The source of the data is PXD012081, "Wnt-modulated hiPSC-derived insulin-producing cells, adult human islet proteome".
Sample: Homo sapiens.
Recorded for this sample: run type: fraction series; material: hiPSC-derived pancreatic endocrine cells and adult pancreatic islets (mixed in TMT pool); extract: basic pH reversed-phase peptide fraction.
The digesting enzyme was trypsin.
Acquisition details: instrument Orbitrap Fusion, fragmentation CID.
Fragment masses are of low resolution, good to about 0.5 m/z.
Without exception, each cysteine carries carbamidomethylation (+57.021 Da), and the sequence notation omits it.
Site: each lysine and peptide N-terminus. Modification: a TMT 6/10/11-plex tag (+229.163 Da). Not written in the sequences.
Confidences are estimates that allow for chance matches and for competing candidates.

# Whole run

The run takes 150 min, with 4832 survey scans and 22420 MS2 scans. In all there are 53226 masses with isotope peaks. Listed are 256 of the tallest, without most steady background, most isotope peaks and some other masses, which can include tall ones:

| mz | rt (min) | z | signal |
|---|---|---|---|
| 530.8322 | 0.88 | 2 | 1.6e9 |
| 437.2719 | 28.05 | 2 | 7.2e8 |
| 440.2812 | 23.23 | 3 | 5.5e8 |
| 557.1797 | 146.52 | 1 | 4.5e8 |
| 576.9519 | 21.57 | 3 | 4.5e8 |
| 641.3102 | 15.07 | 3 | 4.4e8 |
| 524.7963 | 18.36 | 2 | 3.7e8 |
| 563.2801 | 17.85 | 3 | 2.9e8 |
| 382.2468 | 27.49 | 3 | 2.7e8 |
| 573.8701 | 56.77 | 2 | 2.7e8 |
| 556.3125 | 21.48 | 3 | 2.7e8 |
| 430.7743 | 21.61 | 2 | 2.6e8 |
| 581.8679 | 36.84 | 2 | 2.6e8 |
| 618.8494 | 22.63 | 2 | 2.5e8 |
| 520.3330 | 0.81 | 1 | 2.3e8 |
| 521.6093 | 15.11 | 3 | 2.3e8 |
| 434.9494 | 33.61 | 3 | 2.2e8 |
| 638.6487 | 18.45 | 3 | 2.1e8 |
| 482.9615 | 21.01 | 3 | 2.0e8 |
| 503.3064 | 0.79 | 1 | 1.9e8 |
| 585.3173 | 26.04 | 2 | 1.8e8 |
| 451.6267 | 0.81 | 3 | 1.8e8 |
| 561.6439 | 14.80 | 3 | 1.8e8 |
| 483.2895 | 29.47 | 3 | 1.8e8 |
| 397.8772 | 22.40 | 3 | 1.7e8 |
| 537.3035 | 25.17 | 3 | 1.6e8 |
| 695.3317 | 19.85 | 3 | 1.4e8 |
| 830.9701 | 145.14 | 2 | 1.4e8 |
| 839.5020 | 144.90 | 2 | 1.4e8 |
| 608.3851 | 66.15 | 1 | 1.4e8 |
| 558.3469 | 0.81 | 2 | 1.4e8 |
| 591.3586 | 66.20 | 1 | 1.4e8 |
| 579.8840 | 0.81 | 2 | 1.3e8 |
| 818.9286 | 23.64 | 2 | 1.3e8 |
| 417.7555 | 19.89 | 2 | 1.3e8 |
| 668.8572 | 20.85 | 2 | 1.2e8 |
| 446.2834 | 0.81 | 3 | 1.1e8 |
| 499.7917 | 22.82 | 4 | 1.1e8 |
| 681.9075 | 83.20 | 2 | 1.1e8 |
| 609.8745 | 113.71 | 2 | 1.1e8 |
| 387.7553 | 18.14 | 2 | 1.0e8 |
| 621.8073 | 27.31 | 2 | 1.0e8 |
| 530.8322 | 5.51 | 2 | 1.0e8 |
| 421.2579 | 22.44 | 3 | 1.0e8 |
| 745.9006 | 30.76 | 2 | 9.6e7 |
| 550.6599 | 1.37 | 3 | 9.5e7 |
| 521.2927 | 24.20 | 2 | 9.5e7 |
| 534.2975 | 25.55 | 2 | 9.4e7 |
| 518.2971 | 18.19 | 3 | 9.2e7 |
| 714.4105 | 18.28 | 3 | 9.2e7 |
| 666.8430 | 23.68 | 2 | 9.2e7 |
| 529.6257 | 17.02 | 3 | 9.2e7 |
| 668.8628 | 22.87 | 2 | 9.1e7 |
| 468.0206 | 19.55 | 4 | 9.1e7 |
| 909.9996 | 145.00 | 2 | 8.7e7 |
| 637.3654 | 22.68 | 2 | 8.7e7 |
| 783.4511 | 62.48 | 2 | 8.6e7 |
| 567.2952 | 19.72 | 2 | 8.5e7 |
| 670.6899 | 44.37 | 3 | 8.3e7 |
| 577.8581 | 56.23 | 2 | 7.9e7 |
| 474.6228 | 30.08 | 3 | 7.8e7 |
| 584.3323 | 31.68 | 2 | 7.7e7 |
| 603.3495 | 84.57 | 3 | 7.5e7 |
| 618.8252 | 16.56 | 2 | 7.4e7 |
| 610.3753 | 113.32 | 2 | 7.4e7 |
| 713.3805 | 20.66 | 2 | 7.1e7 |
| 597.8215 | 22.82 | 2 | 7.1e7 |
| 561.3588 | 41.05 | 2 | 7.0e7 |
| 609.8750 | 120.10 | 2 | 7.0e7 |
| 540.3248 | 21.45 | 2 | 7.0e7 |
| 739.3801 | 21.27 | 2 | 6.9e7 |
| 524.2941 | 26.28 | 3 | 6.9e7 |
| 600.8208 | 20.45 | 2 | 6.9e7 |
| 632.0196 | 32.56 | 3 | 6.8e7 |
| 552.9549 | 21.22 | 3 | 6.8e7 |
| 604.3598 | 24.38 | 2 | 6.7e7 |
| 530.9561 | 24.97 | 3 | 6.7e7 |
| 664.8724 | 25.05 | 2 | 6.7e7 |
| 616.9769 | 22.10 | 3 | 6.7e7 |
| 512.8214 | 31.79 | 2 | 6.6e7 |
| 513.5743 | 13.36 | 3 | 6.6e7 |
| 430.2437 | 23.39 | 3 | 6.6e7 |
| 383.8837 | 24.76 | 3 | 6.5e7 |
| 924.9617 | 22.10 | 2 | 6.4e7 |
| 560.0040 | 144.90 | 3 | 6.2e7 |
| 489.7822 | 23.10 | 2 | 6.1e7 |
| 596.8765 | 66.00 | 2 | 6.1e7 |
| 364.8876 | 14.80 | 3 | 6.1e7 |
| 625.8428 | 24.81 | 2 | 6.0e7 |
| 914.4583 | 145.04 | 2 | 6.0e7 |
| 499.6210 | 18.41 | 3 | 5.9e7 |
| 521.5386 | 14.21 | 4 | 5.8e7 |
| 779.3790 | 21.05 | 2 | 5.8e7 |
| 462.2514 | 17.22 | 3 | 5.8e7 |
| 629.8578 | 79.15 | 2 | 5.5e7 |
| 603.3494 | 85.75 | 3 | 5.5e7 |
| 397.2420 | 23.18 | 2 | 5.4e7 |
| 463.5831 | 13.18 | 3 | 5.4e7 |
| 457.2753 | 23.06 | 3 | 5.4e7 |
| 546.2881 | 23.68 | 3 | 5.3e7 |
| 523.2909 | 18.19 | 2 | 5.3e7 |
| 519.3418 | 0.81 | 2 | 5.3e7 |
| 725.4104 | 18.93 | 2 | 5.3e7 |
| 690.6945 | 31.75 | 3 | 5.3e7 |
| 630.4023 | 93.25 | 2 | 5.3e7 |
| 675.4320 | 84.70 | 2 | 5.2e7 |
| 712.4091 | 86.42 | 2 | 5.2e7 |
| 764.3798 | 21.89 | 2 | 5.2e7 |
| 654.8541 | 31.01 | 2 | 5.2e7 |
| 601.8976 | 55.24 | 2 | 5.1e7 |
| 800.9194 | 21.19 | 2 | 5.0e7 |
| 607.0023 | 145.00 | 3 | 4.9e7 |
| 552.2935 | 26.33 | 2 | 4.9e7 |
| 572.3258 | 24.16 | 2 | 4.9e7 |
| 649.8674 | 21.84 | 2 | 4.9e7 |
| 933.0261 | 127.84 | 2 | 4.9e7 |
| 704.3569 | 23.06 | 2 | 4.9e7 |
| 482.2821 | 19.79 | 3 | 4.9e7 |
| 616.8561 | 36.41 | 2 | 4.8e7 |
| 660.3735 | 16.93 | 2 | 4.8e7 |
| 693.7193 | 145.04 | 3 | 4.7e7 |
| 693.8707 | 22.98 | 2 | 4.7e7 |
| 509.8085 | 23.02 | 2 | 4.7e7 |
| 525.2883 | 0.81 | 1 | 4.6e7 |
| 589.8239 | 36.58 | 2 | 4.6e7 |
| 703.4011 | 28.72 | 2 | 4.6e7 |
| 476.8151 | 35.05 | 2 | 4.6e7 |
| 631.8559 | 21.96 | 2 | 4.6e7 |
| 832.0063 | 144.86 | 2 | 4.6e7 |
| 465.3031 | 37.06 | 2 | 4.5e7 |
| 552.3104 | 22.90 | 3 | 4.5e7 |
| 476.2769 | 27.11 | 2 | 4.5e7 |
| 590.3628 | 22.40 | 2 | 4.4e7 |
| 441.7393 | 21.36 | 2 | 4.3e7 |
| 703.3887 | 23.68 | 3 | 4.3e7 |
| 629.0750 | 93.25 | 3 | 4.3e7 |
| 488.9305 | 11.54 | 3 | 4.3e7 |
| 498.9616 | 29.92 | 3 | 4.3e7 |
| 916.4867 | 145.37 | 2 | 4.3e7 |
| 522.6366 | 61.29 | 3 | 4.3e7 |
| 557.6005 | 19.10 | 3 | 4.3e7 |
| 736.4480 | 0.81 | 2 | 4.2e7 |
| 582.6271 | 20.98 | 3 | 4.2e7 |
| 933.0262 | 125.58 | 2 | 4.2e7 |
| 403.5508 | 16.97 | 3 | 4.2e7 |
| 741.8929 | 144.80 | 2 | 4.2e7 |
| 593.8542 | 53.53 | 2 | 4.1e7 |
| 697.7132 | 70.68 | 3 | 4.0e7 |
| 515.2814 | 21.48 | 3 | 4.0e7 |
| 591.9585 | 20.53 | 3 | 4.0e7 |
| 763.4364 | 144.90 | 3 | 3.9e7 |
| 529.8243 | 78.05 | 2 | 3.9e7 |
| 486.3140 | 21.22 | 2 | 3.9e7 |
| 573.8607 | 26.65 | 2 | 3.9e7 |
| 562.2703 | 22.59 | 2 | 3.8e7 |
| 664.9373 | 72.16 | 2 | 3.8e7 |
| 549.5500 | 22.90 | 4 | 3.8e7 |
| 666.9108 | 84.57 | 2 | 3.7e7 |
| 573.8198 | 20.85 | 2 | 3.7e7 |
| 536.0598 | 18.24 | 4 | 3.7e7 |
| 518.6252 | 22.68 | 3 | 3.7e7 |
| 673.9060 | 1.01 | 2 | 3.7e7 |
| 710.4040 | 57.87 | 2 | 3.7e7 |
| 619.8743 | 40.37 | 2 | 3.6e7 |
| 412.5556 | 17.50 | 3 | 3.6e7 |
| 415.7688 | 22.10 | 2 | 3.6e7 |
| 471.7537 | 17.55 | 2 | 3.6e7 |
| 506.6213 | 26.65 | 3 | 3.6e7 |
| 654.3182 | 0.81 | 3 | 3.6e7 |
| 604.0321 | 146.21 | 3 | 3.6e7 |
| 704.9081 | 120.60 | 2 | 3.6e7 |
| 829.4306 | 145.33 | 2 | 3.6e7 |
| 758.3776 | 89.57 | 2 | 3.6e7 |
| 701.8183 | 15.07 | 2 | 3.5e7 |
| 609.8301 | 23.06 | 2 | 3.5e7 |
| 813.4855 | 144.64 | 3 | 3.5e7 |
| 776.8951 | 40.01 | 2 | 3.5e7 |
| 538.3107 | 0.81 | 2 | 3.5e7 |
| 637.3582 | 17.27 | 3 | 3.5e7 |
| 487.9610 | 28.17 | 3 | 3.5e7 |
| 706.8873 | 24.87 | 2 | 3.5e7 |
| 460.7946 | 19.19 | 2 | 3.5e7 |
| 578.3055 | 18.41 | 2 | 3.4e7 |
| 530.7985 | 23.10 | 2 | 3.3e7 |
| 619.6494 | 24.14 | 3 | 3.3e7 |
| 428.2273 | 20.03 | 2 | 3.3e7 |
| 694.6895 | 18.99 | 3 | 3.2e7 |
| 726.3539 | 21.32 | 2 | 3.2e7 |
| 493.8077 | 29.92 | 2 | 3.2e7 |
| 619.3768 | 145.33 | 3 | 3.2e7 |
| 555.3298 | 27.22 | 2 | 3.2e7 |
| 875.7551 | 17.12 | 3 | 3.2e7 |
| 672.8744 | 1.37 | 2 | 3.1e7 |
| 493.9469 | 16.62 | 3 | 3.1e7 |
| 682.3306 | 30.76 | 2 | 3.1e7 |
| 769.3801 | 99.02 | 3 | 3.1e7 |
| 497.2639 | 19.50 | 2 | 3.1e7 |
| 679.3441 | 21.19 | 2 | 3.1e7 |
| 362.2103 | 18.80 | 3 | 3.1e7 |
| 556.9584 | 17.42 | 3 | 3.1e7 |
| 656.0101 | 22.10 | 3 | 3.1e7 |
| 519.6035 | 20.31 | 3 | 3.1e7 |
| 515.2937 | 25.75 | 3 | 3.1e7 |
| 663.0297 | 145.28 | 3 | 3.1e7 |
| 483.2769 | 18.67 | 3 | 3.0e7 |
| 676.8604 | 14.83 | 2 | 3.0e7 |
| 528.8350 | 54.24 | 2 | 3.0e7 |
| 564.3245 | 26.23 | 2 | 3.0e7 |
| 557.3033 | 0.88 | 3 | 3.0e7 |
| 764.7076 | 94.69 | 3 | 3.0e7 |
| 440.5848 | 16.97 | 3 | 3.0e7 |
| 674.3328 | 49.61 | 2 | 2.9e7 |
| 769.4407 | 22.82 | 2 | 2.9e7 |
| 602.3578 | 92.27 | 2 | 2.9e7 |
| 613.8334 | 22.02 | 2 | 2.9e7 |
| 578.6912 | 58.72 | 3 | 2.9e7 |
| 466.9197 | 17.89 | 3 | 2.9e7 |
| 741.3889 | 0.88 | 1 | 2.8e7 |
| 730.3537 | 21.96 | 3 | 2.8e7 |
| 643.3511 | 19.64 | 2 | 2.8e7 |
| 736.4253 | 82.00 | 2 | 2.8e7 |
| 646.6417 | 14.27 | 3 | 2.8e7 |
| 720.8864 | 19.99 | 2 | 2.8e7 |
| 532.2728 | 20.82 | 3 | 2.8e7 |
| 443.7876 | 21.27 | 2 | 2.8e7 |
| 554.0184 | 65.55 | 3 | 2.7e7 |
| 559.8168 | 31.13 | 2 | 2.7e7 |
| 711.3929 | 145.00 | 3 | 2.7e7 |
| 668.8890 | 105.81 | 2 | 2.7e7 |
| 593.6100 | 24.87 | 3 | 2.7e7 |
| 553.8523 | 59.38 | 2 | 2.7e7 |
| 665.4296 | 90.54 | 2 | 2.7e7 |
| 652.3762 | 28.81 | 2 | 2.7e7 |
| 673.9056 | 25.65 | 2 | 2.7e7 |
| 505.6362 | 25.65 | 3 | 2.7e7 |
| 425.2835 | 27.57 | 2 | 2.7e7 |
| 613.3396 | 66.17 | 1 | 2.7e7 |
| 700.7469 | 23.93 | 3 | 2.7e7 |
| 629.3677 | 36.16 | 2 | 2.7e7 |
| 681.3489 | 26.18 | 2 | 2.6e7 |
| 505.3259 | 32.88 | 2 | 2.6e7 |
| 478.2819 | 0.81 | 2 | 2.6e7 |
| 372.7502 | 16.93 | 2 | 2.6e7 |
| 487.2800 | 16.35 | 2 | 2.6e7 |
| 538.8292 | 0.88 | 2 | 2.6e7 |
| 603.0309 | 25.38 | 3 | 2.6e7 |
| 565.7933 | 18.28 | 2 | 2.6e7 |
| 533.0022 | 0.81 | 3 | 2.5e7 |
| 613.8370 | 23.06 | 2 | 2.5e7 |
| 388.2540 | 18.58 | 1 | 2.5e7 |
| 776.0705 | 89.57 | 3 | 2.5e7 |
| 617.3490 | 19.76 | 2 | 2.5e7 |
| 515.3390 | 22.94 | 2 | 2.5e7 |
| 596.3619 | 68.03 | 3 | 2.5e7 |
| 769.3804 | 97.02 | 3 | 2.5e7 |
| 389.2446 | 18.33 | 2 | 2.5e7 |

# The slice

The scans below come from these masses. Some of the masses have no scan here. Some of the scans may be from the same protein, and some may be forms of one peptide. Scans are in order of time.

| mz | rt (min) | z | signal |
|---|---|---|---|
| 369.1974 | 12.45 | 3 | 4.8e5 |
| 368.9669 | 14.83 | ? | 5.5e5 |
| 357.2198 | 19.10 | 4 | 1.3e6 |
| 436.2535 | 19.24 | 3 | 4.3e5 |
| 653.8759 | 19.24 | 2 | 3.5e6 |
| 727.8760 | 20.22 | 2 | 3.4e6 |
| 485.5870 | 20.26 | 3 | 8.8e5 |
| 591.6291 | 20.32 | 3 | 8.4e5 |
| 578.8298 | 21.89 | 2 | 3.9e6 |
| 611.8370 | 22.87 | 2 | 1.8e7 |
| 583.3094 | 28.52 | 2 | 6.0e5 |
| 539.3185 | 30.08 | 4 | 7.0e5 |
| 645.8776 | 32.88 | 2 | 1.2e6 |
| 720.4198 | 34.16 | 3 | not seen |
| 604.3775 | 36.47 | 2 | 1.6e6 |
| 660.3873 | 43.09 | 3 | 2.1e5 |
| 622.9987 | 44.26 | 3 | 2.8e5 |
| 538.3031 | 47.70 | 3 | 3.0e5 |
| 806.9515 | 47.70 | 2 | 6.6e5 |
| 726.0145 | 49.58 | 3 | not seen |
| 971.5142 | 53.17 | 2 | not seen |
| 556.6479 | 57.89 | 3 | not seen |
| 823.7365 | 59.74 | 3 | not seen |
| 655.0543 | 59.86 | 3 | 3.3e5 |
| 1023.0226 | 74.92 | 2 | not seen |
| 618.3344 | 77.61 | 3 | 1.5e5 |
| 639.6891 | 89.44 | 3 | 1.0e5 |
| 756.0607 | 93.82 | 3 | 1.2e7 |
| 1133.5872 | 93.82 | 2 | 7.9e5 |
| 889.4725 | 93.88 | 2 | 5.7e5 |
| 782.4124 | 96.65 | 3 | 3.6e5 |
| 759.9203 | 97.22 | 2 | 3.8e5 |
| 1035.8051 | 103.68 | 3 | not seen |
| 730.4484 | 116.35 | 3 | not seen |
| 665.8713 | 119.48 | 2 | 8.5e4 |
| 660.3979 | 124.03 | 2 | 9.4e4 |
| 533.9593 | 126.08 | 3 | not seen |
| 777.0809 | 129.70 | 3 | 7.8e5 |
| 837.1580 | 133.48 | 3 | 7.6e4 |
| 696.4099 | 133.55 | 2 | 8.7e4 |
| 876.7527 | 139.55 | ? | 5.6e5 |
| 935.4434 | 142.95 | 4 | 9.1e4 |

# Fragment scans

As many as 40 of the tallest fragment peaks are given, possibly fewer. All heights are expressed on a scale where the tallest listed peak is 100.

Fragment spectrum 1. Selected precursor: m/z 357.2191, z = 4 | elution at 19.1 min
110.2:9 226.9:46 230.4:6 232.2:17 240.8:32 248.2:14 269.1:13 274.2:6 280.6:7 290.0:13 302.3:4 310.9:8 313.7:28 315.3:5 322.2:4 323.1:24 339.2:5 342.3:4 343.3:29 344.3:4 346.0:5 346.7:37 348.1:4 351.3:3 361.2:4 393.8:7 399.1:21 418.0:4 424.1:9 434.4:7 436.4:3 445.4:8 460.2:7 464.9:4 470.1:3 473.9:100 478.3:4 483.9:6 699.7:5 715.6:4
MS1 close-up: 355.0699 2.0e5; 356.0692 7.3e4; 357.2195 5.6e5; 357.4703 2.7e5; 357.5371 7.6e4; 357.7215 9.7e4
Matched peaks: imm. H at 110.2 | b2^2+ at 240.8 | a1 at 315.3 | b1 at 343.3 | y5^2+ at 424.1 | y6^2+ at 473.9
Hits: {"IHVGEEKR": "moderate, 80%", "something else": "very low, 20%"}

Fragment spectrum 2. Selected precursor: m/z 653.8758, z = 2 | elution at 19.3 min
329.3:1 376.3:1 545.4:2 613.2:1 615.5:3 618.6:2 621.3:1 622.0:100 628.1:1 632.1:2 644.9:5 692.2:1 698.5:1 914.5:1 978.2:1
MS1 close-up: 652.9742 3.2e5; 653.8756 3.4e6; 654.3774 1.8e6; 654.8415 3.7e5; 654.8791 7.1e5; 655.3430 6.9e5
Matched peaks: y1 at 376.3 | y4 at 615.5 | prec-18^2+ at 644.9
Hits: {"VSEM(ox)PAAK": "high, 90%"}

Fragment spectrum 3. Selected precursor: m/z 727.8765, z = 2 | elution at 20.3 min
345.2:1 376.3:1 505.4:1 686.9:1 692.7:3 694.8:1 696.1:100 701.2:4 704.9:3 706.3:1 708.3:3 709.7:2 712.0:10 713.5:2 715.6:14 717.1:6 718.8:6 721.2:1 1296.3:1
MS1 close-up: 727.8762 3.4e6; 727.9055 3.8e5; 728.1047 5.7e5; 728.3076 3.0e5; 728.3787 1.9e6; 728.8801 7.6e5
Matched peaks: b1 at 345.2 | y1 at 376.3 | y2 at 505.4 | prec-18^2+ at 718.8
Hits: {"DLM(ox)ESEEK": "high, 90%"}

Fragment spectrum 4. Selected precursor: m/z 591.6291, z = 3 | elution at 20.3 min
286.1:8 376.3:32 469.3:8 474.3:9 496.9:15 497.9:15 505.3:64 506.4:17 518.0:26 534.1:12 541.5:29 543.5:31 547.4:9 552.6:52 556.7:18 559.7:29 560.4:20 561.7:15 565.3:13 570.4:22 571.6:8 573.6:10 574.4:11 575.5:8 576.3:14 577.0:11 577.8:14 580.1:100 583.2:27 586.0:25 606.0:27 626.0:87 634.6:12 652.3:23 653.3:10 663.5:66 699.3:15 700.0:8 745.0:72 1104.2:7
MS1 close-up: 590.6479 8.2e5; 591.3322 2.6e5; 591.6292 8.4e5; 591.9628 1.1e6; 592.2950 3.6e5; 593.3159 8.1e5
Matched peaks: y1 at 376.3 | b7^2+ at 474.3 | y2 at 505.3 | y2 isotope at 506.4 | b8^2+ at 518.0 | b9-18^2+ at 552.6 | b9^2+ at 561.7 | prec-18^3+ at 586.0 | b10-18^2+ at 626.0 | y3 at 652.3 | y3 isotope at 653.3 | b11^2+ at 699.3
Hits: {"DAQNSSDSSFEK": "high, 90%"}

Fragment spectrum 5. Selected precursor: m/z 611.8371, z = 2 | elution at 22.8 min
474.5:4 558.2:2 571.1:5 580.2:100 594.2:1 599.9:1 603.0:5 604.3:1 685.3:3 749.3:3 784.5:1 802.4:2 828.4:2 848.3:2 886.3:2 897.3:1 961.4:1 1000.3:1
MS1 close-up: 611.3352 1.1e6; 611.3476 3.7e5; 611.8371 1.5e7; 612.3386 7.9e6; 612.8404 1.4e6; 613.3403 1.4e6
Matched peaks: prec-18^2+ at 603.0 | b5 at 749.3 | b6 at 848.3 | b7 at 961.4
Hits: {"TM(ox)AAEVLSR": "high, 90%"}

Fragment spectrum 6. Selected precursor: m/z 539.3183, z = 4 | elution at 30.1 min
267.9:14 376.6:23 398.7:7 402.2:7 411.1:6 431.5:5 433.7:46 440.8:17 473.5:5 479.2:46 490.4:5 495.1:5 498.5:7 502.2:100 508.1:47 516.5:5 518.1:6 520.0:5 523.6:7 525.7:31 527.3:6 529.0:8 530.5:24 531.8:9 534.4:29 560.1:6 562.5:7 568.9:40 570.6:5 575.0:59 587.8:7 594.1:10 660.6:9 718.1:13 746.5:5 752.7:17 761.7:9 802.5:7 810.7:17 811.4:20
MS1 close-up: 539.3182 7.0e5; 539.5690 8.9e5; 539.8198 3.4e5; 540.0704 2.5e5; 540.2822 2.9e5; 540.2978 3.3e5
Matched peaks: y3^2+ at 267.9 | y1 at 376.6 | y2 at 433.7 | b8^3+ at 440.8 | b9^3+ at 479.2 | y3 at 534.4 | b6^2+ at 562.5 | b12^3+ at 575.0 | b13^3+ at 594.1 | b8^2+ at 660.6 | b9^2+ at 718.1 | b10-18^2+ at 752.7 | b10^2+ at 761.7 | b11^2+ at 811.4
Hits: {"HQVDKGPVDSVTGK": "very high, 99%"}

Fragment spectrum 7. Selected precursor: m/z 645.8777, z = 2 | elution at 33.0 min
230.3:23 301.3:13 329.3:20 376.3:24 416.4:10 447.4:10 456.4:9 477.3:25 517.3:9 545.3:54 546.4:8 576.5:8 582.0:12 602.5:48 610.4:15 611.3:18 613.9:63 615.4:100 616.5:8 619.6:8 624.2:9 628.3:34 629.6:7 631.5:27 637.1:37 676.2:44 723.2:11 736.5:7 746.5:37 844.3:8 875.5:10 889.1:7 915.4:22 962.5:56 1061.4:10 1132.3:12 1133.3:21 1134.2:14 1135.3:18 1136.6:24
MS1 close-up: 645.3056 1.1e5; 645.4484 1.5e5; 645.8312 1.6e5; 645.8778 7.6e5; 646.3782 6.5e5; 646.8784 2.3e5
Matched peaks: a1 at 301.3 | b1 at 329.3 | y1 at 376.3 | b2 at 416.4 | y2 at 447.4 | a3 at 517.3 | b3 at 545.3 | b3 isotope at 546.4 | y4 at 615.4 | y4 isotope at 616.5 | prec-18^2+ at 637.1 | b4 at 676.2 | y5 at 746.5 | y6 at 875.5 | b7 at 915.4 | y7 at 962.5
Hits: {"VSEMPAAK": "very high, 99%"}

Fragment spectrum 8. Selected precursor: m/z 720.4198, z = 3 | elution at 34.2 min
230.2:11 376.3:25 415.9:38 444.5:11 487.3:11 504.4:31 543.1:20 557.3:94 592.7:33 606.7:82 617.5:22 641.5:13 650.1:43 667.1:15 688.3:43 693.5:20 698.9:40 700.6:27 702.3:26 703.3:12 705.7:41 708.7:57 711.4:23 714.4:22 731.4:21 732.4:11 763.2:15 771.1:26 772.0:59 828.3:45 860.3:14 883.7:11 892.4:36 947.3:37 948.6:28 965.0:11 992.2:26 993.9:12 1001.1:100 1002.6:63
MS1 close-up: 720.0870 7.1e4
Matched peaks: y1 at 376.3 | b3^2+ at 415.9 | b4^2+ at 444.5 | y2-17 at 487.3 | y2 at 504.4 | b6^2+ at 557.3 | b7^2+ at 606.7 | y3 at 617.5 | b8^2+ at 650.1 | y4 at 731.4 | y4 isotope at 732.4 | b11^2+ at 828.3 | y5 at 860.3 | b12^2+ at 892.4
Hits: {"NKEGPQVSENLQK via the M+1 peak": "high, 90%", "N(deam)KEGPQVSENLQK": "very low, 5%"}
Deamidation and a 13C precursor both add about 1 Da.

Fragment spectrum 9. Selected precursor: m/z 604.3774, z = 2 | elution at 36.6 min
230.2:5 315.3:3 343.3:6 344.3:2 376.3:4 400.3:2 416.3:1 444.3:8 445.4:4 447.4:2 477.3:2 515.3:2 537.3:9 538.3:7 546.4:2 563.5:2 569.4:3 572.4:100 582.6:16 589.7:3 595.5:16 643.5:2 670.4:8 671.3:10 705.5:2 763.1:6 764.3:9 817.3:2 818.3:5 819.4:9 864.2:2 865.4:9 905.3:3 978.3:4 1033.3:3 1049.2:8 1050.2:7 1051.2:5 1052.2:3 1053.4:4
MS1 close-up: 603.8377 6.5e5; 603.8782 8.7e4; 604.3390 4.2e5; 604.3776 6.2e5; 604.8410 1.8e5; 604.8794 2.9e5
Matched peaks: y1 at 376.3 | a2 at 416.3 | b2 at 444.3 | y2 at 447.4 | b3 at 515.3 | y3 at 546.4 | prec-18^2+ at 595.5 | y5 at 764.3
Hits: {"TLAM(ox)VAK": "high, 85%", "something else": "very low, 15%"}

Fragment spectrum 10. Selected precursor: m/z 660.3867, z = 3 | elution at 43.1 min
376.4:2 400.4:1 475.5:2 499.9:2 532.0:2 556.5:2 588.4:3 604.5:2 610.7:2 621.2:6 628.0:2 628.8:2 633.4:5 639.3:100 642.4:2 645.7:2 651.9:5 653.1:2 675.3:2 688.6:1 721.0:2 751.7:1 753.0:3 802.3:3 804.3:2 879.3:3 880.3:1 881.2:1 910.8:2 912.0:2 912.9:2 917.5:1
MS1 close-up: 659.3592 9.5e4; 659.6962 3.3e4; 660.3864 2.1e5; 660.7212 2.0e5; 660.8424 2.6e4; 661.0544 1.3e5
Matched peaks: y1 at 376.4 | b5^2+ at 532.0 | b6^2+ at 588.4 | y3 at 604.5 | b9^2+ at 753.0
Hits: {"M(ox)KEAQLEAEVK": "high, 90%"}

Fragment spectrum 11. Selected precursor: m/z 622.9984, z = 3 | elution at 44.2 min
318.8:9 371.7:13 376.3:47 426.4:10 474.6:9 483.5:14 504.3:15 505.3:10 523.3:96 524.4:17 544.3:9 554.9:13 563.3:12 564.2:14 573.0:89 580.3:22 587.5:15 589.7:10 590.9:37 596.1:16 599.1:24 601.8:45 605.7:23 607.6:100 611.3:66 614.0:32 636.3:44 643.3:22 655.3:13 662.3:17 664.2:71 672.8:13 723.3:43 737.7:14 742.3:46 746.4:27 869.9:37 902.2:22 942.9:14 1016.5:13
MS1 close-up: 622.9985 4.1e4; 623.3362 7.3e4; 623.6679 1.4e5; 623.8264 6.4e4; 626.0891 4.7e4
Matched peaks: y3^2+ at 318.8 | y1 at 376.3 | y5^2+ at 426.4 | y6^2+ at 483.5 | y2 at 523.3 | y2 isotope at 524.4 | y7^2+ at 563.3 | b8^2+ at 573.0 | y3 at 636.3 | b4 at 643.3 | b10^2+ at 672.8 | y4 at 723.3 | b5 at 742.3 | b7 at 1016.5
Hits: {"EVANVCNQSLM(ox)K": "very high, 99%"}

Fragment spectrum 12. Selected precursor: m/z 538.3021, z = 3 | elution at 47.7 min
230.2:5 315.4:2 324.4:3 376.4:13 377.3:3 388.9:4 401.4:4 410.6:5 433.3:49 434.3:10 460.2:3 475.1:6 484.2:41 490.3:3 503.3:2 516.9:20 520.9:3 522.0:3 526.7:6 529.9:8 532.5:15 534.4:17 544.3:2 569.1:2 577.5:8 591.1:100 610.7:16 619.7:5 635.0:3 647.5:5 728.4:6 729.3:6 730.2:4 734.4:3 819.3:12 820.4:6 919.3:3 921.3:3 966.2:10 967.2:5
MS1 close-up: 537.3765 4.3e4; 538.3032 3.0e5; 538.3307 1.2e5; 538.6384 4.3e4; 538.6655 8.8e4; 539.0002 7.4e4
Matched peaks: y4^2+ at 324.4 | y1 at 376.4 | y1 isotope at 377.3 | b7-18^2+ at 401.4 | y2 at 433.3 | y2 isotope at 434.3 | b8^2+ at 484.2 | prec-18^3+ at 532.5 | y3 at 534.4 | b10^2+ at 591.1 | y4 at 647.5 | b7 at 819.3 | b7 isotope at 820.4
Hits: {"ASGGTSEFITGK": "high, 90%"}

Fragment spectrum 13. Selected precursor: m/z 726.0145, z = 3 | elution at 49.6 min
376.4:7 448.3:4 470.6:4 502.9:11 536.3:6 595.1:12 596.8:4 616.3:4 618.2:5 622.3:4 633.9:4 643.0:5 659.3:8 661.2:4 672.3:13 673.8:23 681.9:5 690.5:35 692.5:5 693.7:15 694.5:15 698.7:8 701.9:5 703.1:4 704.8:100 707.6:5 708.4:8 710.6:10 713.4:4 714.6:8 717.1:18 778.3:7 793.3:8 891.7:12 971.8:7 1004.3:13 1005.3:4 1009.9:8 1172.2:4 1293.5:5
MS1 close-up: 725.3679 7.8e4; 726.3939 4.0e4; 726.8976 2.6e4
Matched peaks: y1 at 376.4 | y6^2+ at 502.9 | y2 at 536.3 | y9^2+ at 692.5 | b4 at 694.5 | b10^2+ at 717.1 | b5 at 793.3
Hits: {"GEDYVM(ox)TMPYAHCK": "moderate, 65%", "GEDYVMTM(ox)PYAHCK": "very low, 25%"}
These differ only in where the modification sits.

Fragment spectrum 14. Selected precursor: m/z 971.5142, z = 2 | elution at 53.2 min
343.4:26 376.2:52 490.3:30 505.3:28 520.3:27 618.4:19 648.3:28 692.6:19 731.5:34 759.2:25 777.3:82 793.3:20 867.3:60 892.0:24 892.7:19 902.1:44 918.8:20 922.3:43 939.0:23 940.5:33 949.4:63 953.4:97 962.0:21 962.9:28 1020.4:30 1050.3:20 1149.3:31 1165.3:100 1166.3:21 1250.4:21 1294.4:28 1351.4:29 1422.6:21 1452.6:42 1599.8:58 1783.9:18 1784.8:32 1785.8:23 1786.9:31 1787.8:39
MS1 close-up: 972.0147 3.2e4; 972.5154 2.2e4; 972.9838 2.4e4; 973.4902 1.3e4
Matched peaks: b1 at 343.4 | y1 at 376.2 | b2 at 490.3 | y3 at 520.3 | y4 at 648.3 | b4 at 692.6 | y5-18 at 759.2 | y5 at 777.3 | b5 at 793.3 | b6 at 922.3 | y7 at 1020.4 | b7 at 1050.3 | y8 at 1149.3 | b8 at 1165.3 | b8 isotope at 1166.3 | y9 at 1250.4 | b9 at 1294.4 | y10 at 1351.4 | b10 at 1422.6 | y11 at 1452.6 | y12 at 1599.8
Hits: {"LFTTTEQDEQGSK": "very high, 99%"}

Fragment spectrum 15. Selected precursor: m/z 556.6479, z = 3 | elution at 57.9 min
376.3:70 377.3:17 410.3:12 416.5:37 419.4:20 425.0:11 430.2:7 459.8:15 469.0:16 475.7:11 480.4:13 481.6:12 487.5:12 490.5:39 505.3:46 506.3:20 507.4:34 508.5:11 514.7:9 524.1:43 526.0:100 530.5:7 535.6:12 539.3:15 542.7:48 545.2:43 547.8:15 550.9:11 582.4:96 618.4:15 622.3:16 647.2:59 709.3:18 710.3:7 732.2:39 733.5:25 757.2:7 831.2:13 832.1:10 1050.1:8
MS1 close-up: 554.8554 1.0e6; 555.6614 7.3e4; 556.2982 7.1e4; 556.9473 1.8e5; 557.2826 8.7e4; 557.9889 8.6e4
Matched peaks: y1 at 376.3 | y5^2+ at 416.5 | b6^2+ at 475.7 | y6^2+ at 490.5 | y2 at 507.4 | y2 isotope at 508.5 | b7^2+ at 524.1 | y7^2+ at 526.0 | prec-18^3+ at 550.9 | b3 at 618.4 | y3 at 622.3 | b9^2+ at 647.2
Hits: {"M(ox)LQAFLPDMK": "very high, 98%"}

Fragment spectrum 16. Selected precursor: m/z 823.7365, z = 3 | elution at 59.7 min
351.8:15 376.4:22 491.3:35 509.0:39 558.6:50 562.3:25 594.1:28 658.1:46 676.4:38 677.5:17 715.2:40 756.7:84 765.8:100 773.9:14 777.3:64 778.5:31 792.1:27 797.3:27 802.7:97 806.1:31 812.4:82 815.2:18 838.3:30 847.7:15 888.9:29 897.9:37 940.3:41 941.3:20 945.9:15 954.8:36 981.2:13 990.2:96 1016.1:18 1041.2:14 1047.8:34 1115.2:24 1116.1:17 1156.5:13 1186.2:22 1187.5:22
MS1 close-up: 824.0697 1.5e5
Matched peaks: y1 at 376.4 | y2 at 491.3 | b6^2+ at 509.0 | b7^2+ at 558.6 | y3 at 562.3 | b8^2+ at 594.1 | b9^2+ at 658.1 | y4 at 676.4 | y4 isotope at 677.5 | b10^2+ at 715.2 | b11^2+ at 765.8 | y5 at 777.3 | y5 isotope at 778.5 | y12^2+ at 792.1 | b13-17^2+ or b13-18^2+ at 888.9 | b13^2+ at 897.9 | y6 at 940.3 | y6 isotope at 941.3 | b14-17^2+ or b14-18^2+ at 945.9 | b14^2+ at 954.8 | b15^2+ at 990.2 | y7 at 1041.2 | b16^2+ at 1047.8 | b8 at 1186.2
Hits: {"HEDFEEVAQNTYTNADK": "very high, 99%"}

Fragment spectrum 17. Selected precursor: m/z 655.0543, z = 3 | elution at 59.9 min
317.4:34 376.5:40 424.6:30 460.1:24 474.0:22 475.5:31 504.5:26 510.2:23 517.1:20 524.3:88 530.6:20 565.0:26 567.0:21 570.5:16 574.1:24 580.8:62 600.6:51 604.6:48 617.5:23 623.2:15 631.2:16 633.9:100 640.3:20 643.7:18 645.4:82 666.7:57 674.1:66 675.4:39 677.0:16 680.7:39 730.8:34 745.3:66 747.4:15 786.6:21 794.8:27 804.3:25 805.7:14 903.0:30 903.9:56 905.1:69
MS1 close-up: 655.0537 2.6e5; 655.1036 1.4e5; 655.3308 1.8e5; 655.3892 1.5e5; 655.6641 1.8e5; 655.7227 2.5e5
Relative to scan 10, the neutral mass is about 16.00 Da lighter. The peaks in common include scan 10's y1 and y3. Shifted by that mass, divided by the ion's charge: scan 10's b6^2+ to 580.8, b9^2+ to 745.3.
Matched peaks: y1 at 376.5 | b3^2+ at 424.6 | y2 at 475.5 | b6^2+ at 580.8 | y3 at 604.6 | y4 at 675.4 | b8^2+ at 680.7 | b9^2+ at 745.3 | b10^2+ at 794.8
Hits: {"MKEAQLEAEVK": "very high, 99%"}

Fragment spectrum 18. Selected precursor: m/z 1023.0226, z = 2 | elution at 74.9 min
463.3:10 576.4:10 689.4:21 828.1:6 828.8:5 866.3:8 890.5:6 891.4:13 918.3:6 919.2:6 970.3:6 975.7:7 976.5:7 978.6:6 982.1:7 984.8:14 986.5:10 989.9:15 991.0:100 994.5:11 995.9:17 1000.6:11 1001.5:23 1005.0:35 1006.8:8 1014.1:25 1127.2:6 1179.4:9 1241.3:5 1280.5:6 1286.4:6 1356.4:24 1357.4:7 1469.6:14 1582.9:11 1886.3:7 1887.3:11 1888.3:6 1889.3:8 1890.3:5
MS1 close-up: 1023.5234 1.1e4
Matched peaks: y2 at 463.3 | y3 at 576.4 | y4 at 689.4 | b6 at 866.3 | prec-18^2+ at 1014.1 | b10 at 1356.4 | b10 isotope at 1357.4 | b11 at 1469.6 | b12 at 1582.9
Hits: {"SNSCSTFNNDILSK": "very high, 99%"}

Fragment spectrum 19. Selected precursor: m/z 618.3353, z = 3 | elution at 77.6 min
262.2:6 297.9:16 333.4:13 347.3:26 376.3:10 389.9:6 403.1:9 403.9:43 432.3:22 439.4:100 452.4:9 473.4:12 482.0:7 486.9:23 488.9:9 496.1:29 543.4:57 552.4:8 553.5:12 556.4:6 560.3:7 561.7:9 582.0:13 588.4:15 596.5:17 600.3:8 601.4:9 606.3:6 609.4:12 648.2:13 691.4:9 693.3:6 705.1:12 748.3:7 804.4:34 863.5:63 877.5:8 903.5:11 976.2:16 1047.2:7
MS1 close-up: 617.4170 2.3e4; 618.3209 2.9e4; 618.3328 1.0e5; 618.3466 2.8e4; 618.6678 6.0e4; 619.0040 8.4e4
Matched peaks: b3^2+ at 262.2 | b4^2+ at 297.9 | b5^2+ at 347.3 | b6^2+ at 403.9 | y8^2+ at 432.3 | b7^2+ at 439.4 | b8-18^2+ at 486.9 | y9^2+ at 488.9 | b8^2+ at 496.1 | b9^2+ at 553.5 | y5 at 560.3 | b10^2+ at 582.0 | y6 at 691.4 | b5 at 693.3 | b12^2+ at 705.1 | y7 at 748.3 | y8 at 863.5 | b7 at 877.5
Hits: {"VGHAVLAIN(deam)GMDVNGR": "very high, 98%"}

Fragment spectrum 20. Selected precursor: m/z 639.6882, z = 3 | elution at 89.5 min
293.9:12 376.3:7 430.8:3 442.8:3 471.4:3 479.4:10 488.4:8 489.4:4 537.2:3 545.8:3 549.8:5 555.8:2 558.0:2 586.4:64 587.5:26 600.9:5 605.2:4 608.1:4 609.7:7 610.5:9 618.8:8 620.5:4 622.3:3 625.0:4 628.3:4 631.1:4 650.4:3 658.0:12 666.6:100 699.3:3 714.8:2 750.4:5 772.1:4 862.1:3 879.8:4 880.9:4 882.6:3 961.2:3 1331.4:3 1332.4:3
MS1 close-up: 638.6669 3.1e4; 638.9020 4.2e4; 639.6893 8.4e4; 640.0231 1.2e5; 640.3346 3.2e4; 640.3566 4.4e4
Matched peaks: y3^2+ at 293.9 | y1 at 376.3 | b8-18^2+ at 479.4 | b8^2+ at 488.4 | b9^2+ at 545.8 | y3 at 586.4 | y3 isotope at 587.5 | b10-18^2+ at 600.9 | b11^2+ at 666.6 | y4 at 699.3
Hits: {"GPSSGSCIDQLPIK": "very high, 99%"}

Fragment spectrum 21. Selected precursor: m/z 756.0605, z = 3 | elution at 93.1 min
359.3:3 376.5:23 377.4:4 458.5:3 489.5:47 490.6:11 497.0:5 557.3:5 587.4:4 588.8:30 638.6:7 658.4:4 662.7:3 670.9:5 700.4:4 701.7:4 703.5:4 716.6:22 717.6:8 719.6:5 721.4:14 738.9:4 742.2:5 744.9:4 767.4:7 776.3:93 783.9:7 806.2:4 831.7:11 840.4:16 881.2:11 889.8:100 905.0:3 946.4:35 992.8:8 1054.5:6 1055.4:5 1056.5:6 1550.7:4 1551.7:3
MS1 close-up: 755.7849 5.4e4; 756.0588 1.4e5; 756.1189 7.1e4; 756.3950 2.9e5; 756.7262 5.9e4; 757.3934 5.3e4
Matched peaks: y1 at 376.5 | y1 isotope at 377.4 | y2 at 489.5 | y2 isotope at 490.6 | b9-18^2+ or y3 at 588.8 | b10^2+ at 662.7 | y4 at 716.6 | y4 isotope at 717.6 | b11^2+ at 719.6 | b12^2+ at 776.3 | b14^2+ at 889.8 | b15^2+ at 946.4 | b12 at 1550.7 | b12 isotope at 1551.7
Hits: {"GEFDQGSDEENIQVLK": "high, 90%"}

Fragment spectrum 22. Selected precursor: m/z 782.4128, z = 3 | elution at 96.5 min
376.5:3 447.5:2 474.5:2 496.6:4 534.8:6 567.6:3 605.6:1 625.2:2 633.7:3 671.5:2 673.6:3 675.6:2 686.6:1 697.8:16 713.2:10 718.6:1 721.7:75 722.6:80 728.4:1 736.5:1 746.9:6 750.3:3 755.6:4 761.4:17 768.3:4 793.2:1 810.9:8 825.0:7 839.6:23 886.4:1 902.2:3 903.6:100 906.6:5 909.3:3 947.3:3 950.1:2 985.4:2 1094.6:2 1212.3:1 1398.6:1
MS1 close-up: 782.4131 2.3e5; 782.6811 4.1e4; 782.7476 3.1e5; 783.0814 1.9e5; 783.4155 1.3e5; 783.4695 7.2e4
Matched peaks: y1 at 376.5 | y8^2+ at 567.6 | y9^2+ at 625.2 | b10-18^2+ at 633.7 | y10^2+ at 673.6 | b4 at 675.6 | y4 at 697.8 | y11-18^2+ at 713.2 | y11^2+ at 721.7 | y5 at 810.9 | b13^2+ at 825.0 | b6 at 903.6 | b14^2+ at 906.6
Hits: {"NM(ox)AILDPPDADHLYSAK": "very high, 99%"}

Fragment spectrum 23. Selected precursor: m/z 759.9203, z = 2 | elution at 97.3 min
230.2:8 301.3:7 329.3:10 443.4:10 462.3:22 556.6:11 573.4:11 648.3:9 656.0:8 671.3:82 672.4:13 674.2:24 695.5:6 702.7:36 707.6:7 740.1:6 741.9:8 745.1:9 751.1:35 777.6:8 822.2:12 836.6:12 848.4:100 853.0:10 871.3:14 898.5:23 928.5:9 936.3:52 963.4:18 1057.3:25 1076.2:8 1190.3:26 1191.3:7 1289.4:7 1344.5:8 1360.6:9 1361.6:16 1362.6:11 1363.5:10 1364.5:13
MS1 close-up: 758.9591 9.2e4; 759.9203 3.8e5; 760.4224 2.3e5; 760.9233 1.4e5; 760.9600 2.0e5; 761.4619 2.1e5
Matched peaks: a1 at 301.3 | b1 at 329.3 | b2 at 443.4 | y4 at 462.3 | b3 at 556.6 | y5-18 at 573.4 | y6 at 648.3 | b4 at 671.3 | b4 isotope at 672.4 | prec-18^2+ at 751.1 | y8 at 848.4 | b6 at 871.3 | b7 at 928.5 | y9 at 963.4 | b8 at 1057.3 | b11 at 1344.5
Hits: {"VNLDSLGESISR": "very high, 99%"}

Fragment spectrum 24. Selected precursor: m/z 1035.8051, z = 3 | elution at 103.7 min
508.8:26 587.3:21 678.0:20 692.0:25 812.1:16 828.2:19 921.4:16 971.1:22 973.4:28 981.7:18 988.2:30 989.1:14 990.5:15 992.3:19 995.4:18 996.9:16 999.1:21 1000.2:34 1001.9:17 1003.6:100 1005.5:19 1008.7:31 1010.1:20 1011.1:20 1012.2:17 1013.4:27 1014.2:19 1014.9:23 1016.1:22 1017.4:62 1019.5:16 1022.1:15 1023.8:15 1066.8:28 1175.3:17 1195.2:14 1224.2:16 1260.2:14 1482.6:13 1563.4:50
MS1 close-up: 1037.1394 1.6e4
Matched peaks: b4 at 587.3 | b10^2+ at 692.0 | b12^2+ at 812.1 | b6 at 828.2 | y8 at 973.4 | b7 at 988.2 | b7 isotope at 989.1 | b15-18^2+ at 1000.2 | y16-18^2+ at 1001.9 | b16^2+ at 1066.8 | y10 at 1175.3 | b19^2+ at 1224.2 | y20^2+ at 1260.2 | y12 at 1482.6
Hits: {"GQGDLQCPHCLQCFSDEQGEELLR": "high, 90%"}

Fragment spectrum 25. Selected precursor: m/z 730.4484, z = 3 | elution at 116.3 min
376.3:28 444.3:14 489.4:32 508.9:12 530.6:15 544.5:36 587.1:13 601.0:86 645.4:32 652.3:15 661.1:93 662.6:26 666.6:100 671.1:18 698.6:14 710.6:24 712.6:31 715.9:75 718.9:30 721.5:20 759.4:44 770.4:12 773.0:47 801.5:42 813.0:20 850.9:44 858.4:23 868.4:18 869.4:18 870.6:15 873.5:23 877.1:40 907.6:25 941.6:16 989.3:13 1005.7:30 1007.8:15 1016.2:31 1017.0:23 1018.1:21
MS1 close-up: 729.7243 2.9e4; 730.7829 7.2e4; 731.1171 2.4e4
Matched peaks: y1 at 376.3 | b2 at 444.3 | y2 at 489.4 | b5^2+ at 508.9 | b6^2+ at 544.5 | b7^2+ at 601.0 | y4 at 645.4 | b8^2+ at 666.6 | b9^2+ at 715.9 | y5 at 759.4 | b10^2+ at 773.0 | b3 or b11^2+ at 801.5 | b12^2+ at 850.9 | y6 at 858.4 | y12^2+ at 873.5 | b13^2+ at 907.6
Hits: {"VDKQSALMVNGVLK": "very high, 99%"}

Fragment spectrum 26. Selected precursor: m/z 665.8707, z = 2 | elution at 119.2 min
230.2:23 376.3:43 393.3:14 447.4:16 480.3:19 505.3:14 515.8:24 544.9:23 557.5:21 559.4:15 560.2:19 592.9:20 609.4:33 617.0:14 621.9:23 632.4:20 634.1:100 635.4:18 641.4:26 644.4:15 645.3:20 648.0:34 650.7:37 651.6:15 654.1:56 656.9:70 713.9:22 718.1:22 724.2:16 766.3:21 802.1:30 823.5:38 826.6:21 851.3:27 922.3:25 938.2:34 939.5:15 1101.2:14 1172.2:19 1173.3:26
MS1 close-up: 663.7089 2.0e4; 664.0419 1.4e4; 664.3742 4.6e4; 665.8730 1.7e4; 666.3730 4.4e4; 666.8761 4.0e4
Matched peaks: b1 at 393.3 | b2 at 480.3 | prec-18^2+ at 656.9 | b4 at 724.2 | b5 at 823.5 | y7 at 851.3 | b6 at 922.3 | y8 at 938.2
Hits: {"YSPFVVSFR": "very high, 98%"}

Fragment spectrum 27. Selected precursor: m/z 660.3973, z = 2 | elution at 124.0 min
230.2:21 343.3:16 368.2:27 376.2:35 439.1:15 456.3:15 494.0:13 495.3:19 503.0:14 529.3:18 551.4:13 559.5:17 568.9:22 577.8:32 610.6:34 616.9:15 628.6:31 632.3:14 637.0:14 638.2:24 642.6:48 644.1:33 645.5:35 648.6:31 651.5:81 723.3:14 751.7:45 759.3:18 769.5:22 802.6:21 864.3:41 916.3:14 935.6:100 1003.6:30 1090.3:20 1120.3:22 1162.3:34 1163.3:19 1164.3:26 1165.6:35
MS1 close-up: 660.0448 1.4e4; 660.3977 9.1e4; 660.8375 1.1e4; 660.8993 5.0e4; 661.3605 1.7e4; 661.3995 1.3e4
Matched peaks: y3-17 at 368.2 | a2 at 376.2 | y4 at 456.3 | b3 at 551.4 | b4 at 638.2 | prec-18^2+ at 651.5 | y7 at 769.5 | b6 at 864.3 | b7 at 935.6 | y9 at 1003.6
Hits: {"SSFSLLAPIR": "very high, 99%"}

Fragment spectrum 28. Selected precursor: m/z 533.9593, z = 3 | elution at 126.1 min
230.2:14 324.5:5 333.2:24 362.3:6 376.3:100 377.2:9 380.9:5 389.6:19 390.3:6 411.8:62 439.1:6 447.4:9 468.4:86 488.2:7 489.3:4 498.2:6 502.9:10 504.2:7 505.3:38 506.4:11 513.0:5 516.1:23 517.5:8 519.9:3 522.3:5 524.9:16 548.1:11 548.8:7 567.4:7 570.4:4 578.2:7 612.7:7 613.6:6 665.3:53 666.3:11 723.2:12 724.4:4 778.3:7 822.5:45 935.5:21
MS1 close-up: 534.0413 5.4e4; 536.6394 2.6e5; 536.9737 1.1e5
Matched peaks: y3^2+ at 333.2 | b4^2+ at 362.3 | y1 at 376.3 | y1 isotope at 377.2 | y4^2+ at 389.6 | b5^2+ at 411.8 | y5^2+ at 439.1 | b6^2+ at 468.4 | y2-17 at 488.2 | y2 at 505.3 | y2 isotope at 506.4 | b7^2+ at 548.1 | a3 at 567.4 | b8^2+ at 612.7 | y3 at 665.3 | y3 isotope at 666.3 | b4 at 723.2 | y4 at 778.3 | b5 at 822.5 | b6 at 935.5
Hits: {"SFMQVLCEK": "very high, 99%"}

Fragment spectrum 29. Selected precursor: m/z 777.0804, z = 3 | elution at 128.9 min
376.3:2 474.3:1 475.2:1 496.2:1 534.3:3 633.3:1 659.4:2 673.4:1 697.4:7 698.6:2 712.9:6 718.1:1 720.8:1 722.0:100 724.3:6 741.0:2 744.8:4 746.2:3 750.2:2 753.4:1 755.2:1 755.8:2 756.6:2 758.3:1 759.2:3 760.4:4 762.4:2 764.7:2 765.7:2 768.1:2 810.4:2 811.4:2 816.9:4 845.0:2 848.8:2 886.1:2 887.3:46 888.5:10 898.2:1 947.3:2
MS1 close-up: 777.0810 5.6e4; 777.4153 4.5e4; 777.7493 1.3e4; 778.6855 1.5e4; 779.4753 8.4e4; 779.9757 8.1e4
Relative to scan 22, this peptide measures about 16.00 Da lighter. The peaks in common include scan 22's y1, y4 and y11^2+. Shifted by that mass, divided by the ion's charge: scan 22's b6 to 887.3, b13^2+ to 816.9.
Matched peaks: y1 at 376.3 | y3 at 534.3 | y4 at 697.4 | y11-18^2+ at 712.9 | y11^2+ at 722.0 | b12^2+ at 760.4 | y5 at 810.4 | b13^2+ at 816.9 | b6 at 887.3 | b6 isotope at 888.5
Hits: {"NMAILDPPDADHLYSAK": "very high, 99%"}

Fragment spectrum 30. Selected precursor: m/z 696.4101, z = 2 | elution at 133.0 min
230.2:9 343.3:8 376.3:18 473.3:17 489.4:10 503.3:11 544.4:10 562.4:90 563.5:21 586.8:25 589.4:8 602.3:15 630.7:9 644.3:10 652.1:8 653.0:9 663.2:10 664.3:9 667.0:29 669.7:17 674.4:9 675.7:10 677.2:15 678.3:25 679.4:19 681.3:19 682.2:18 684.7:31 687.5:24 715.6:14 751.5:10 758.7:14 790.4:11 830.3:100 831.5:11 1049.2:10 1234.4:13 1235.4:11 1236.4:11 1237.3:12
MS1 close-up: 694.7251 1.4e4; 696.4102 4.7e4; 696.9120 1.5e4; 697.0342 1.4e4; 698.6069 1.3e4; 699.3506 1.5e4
Matched peaks: b1 at 343.3 | y1 at 376.3 | b2 at 503.3 | y2-18 at 544.4 | y2 at 562.4 | y2 isotope at 563.5 | b3 at 602.3 | y3 at 677.2 | prec-18^2+ at 687.5 | b4 at 715.6 | y4 at 790.4 | b5 at 830.3
Hits: {"LCVIDWK": "very high, 99%"}

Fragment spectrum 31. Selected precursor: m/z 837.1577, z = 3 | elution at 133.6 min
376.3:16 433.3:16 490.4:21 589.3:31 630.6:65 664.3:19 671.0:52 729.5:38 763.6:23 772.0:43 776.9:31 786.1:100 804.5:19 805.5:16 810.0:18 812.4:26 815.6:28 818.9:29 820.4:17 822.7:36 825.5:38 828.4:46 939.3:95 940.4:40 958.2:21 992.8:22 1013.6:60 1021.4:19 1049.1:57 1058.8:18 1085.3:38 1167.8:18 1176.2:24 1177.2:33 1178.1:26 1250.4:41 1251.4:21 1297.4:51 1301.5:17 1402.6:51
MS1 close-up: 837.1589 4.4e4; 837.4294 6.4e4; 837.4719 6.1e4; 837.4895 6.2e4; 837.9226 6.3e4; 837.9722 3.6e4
Matched peaks: b8^2+ at 630.6 | b10^2+ at 729.5 | b11-18^2+ at 776.9 | b11^2+ at 786.1 | y13^2+ at 804.5 | b12-18^2+ or y8-17 at 825.5 | y9 at 939.3 | y9 isotope at 940.4
Hits: {"TQATGLTKPTLPPSPLMAAR": "high, 90%"}

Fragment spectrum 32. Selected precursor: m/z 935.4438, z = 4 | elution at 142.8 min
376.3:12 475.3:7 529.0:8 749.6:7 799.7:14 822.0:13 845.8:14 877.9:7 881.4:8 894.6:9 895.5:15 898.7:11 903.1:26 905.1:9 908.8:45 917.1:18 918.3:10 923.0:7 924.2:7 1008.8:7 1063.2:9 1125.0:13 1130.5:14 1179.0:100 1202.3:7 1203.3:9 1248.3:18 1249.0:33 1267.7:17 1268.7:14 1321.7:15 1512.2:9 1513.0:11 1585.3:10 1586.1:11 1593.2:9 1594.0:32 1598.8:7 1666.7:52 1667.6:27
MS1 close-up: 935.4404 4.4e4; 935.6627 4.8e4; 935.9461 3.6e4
Matched peaks: -
Hits: unidentified

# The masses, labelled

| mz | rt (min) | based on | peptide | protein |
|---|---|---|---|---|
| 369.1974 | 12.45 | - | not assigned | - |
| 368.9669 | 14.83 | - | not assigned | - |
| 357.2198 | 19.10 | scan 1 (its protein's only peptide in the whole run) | IHVGEEKR (uncertain) | SEZ6L, if the peptide is right (rests on one peptide) |
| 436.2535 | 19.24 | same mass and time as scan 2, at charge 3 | VSEM(ox)PAAK | GTF2F1 |
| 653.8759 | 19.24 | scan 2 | VSEM(ox)PAAK | GTF2F1 |
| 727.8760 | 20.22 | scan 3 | DLM(ox)ESEEK | ITPR3 |
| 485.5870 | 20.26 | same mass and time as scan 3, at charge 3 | DLM(ox)ESEEK | ITPR3 |
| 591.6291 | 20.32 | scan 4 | DAQNSSDSSFEK | ATAD2 |
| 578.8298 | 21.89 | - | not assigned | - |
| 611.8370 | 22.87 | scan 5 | TM(ox)AAEVLSR | NCLN |
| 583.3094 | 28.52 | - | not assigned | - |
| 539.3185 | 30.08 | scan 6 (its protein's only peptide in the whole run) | HQVDKGPVDSVTGK | PLXNB1 (rests on one peptide) |
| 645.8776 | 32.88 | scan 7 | VSEMPAAK | GTF2F1 |
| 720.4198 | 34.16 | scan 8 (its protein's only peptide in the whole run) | NKEGPQVSENLQK via the M+1 peak | NCOA7 (rests on one peptide) |
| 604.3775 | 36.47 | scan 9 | TLAM(ox)VAK | ITPR3 |
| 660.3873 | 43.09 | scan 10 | M(ox)KEAQLEAEVK | GOPC |
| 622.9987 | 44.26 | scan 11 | EVANVCNQSLM(ox)K | VAC14 |
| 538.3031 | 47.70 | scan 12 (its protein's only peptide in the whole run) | ASGGTSEFITGK | VWA5A (rests on one peptide) |
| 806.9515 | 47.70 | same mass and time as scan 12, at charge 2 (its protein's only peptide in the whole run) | ASGGTSEFITGK | VWA5A (rests on one peptide) |
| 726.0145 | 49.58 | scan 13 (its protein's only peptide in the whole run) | GEDYVM(ox)TMPYAHCK (site uncertain) | OSBPL8 (rests on one peptide) |
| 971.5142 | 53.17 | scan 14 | LFTTTEQDEQGSK | ITPR3 |
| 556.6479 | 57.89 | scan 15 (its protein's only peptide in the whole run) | M(ox)LQAFLPDMK | HSD17B1 (rests on one peptide) |
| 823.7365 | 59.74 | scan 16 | HEDFEEVAQNTYTNADK | TRIO |
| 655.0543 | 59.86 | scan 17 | MKEAQLEAEVK | GOPC |
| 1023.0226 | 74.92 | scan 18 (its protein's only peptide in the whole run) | SNSCSTFNNDILSK | NCOA7 (rests on one peptide) |
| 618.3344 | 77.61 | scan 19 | VGHAVLAIN(deam)GMDVNGR | TRAPPC4 |
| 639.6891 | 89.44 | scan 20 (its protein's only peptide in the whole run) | GPSSGSCIDQLPIK | SYT11 (rests on one peptide) |
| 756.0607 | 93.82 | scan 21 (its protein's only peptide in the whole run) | GEFDQGSDEENIQVLK | CTRB2 (or a close relative) (rests on one peptide) |
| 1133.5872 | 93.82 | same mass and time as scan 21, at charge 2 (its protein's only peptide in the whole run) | GEFDQGSDEENIQVLK | CTRB2 (or a close relative) (rests on one peptide) |
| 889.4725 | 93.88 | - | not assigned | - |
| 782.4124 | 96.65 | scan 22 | NM(ox)AILDPPDADHLYSAK | CCAR1 |
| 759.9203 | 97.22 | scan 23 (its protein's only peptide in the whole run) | VNLDSLGESISR | GUCY1A2 (rests on one peptide) |
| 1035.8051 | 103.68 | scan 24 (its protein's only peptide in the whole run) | GQGDLQCPHCLQCFSDEQGEELLR | TNIP2 (rests on one peptide) |
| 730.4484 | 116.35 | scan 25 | VDKQSALMVNGVLK | SMARCA4 |
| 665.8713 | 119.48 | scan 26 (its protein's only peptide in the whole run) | YSPFVVSFR | ITPKC (rests on one peptide) |
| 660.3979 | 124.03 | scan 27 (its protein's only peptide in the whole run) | SSFSLLAPIR | INPP5E (rests on one peptide) |
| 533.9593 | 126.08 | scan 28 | SFMQVLCEK | TBCEL |
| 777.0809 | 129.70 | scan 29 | NMAILDPPDADHLYSAK | CCAR1 |
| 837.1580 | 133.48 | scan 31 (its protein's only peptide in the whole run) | TQATGLTKPTLPPSPLMAAR | ARHGAP8 (rests on one peptide) |
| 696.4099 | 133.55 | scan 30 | LCVIDWK | MGME1 |
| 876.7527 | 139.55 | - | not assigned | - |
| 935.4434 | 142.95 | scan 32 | not assigned | - |

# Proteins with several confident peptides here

- Scans 3, 9 and 14: 3 peptides of Inositol 1,4,5-trisphosphate-gated calcium channel ITPR3 (ITPR3, Q14573). These scans cover residues 1528-1534, 1653-1660 and 2155-2167 of its 2671 residues.
- Scans 8 and 18: 2 peptides of Nuclear receptor coactivator 7 (NCOA7, Q8NI08). These scans cover residues 530-542 and 914-927 of its 942 residues.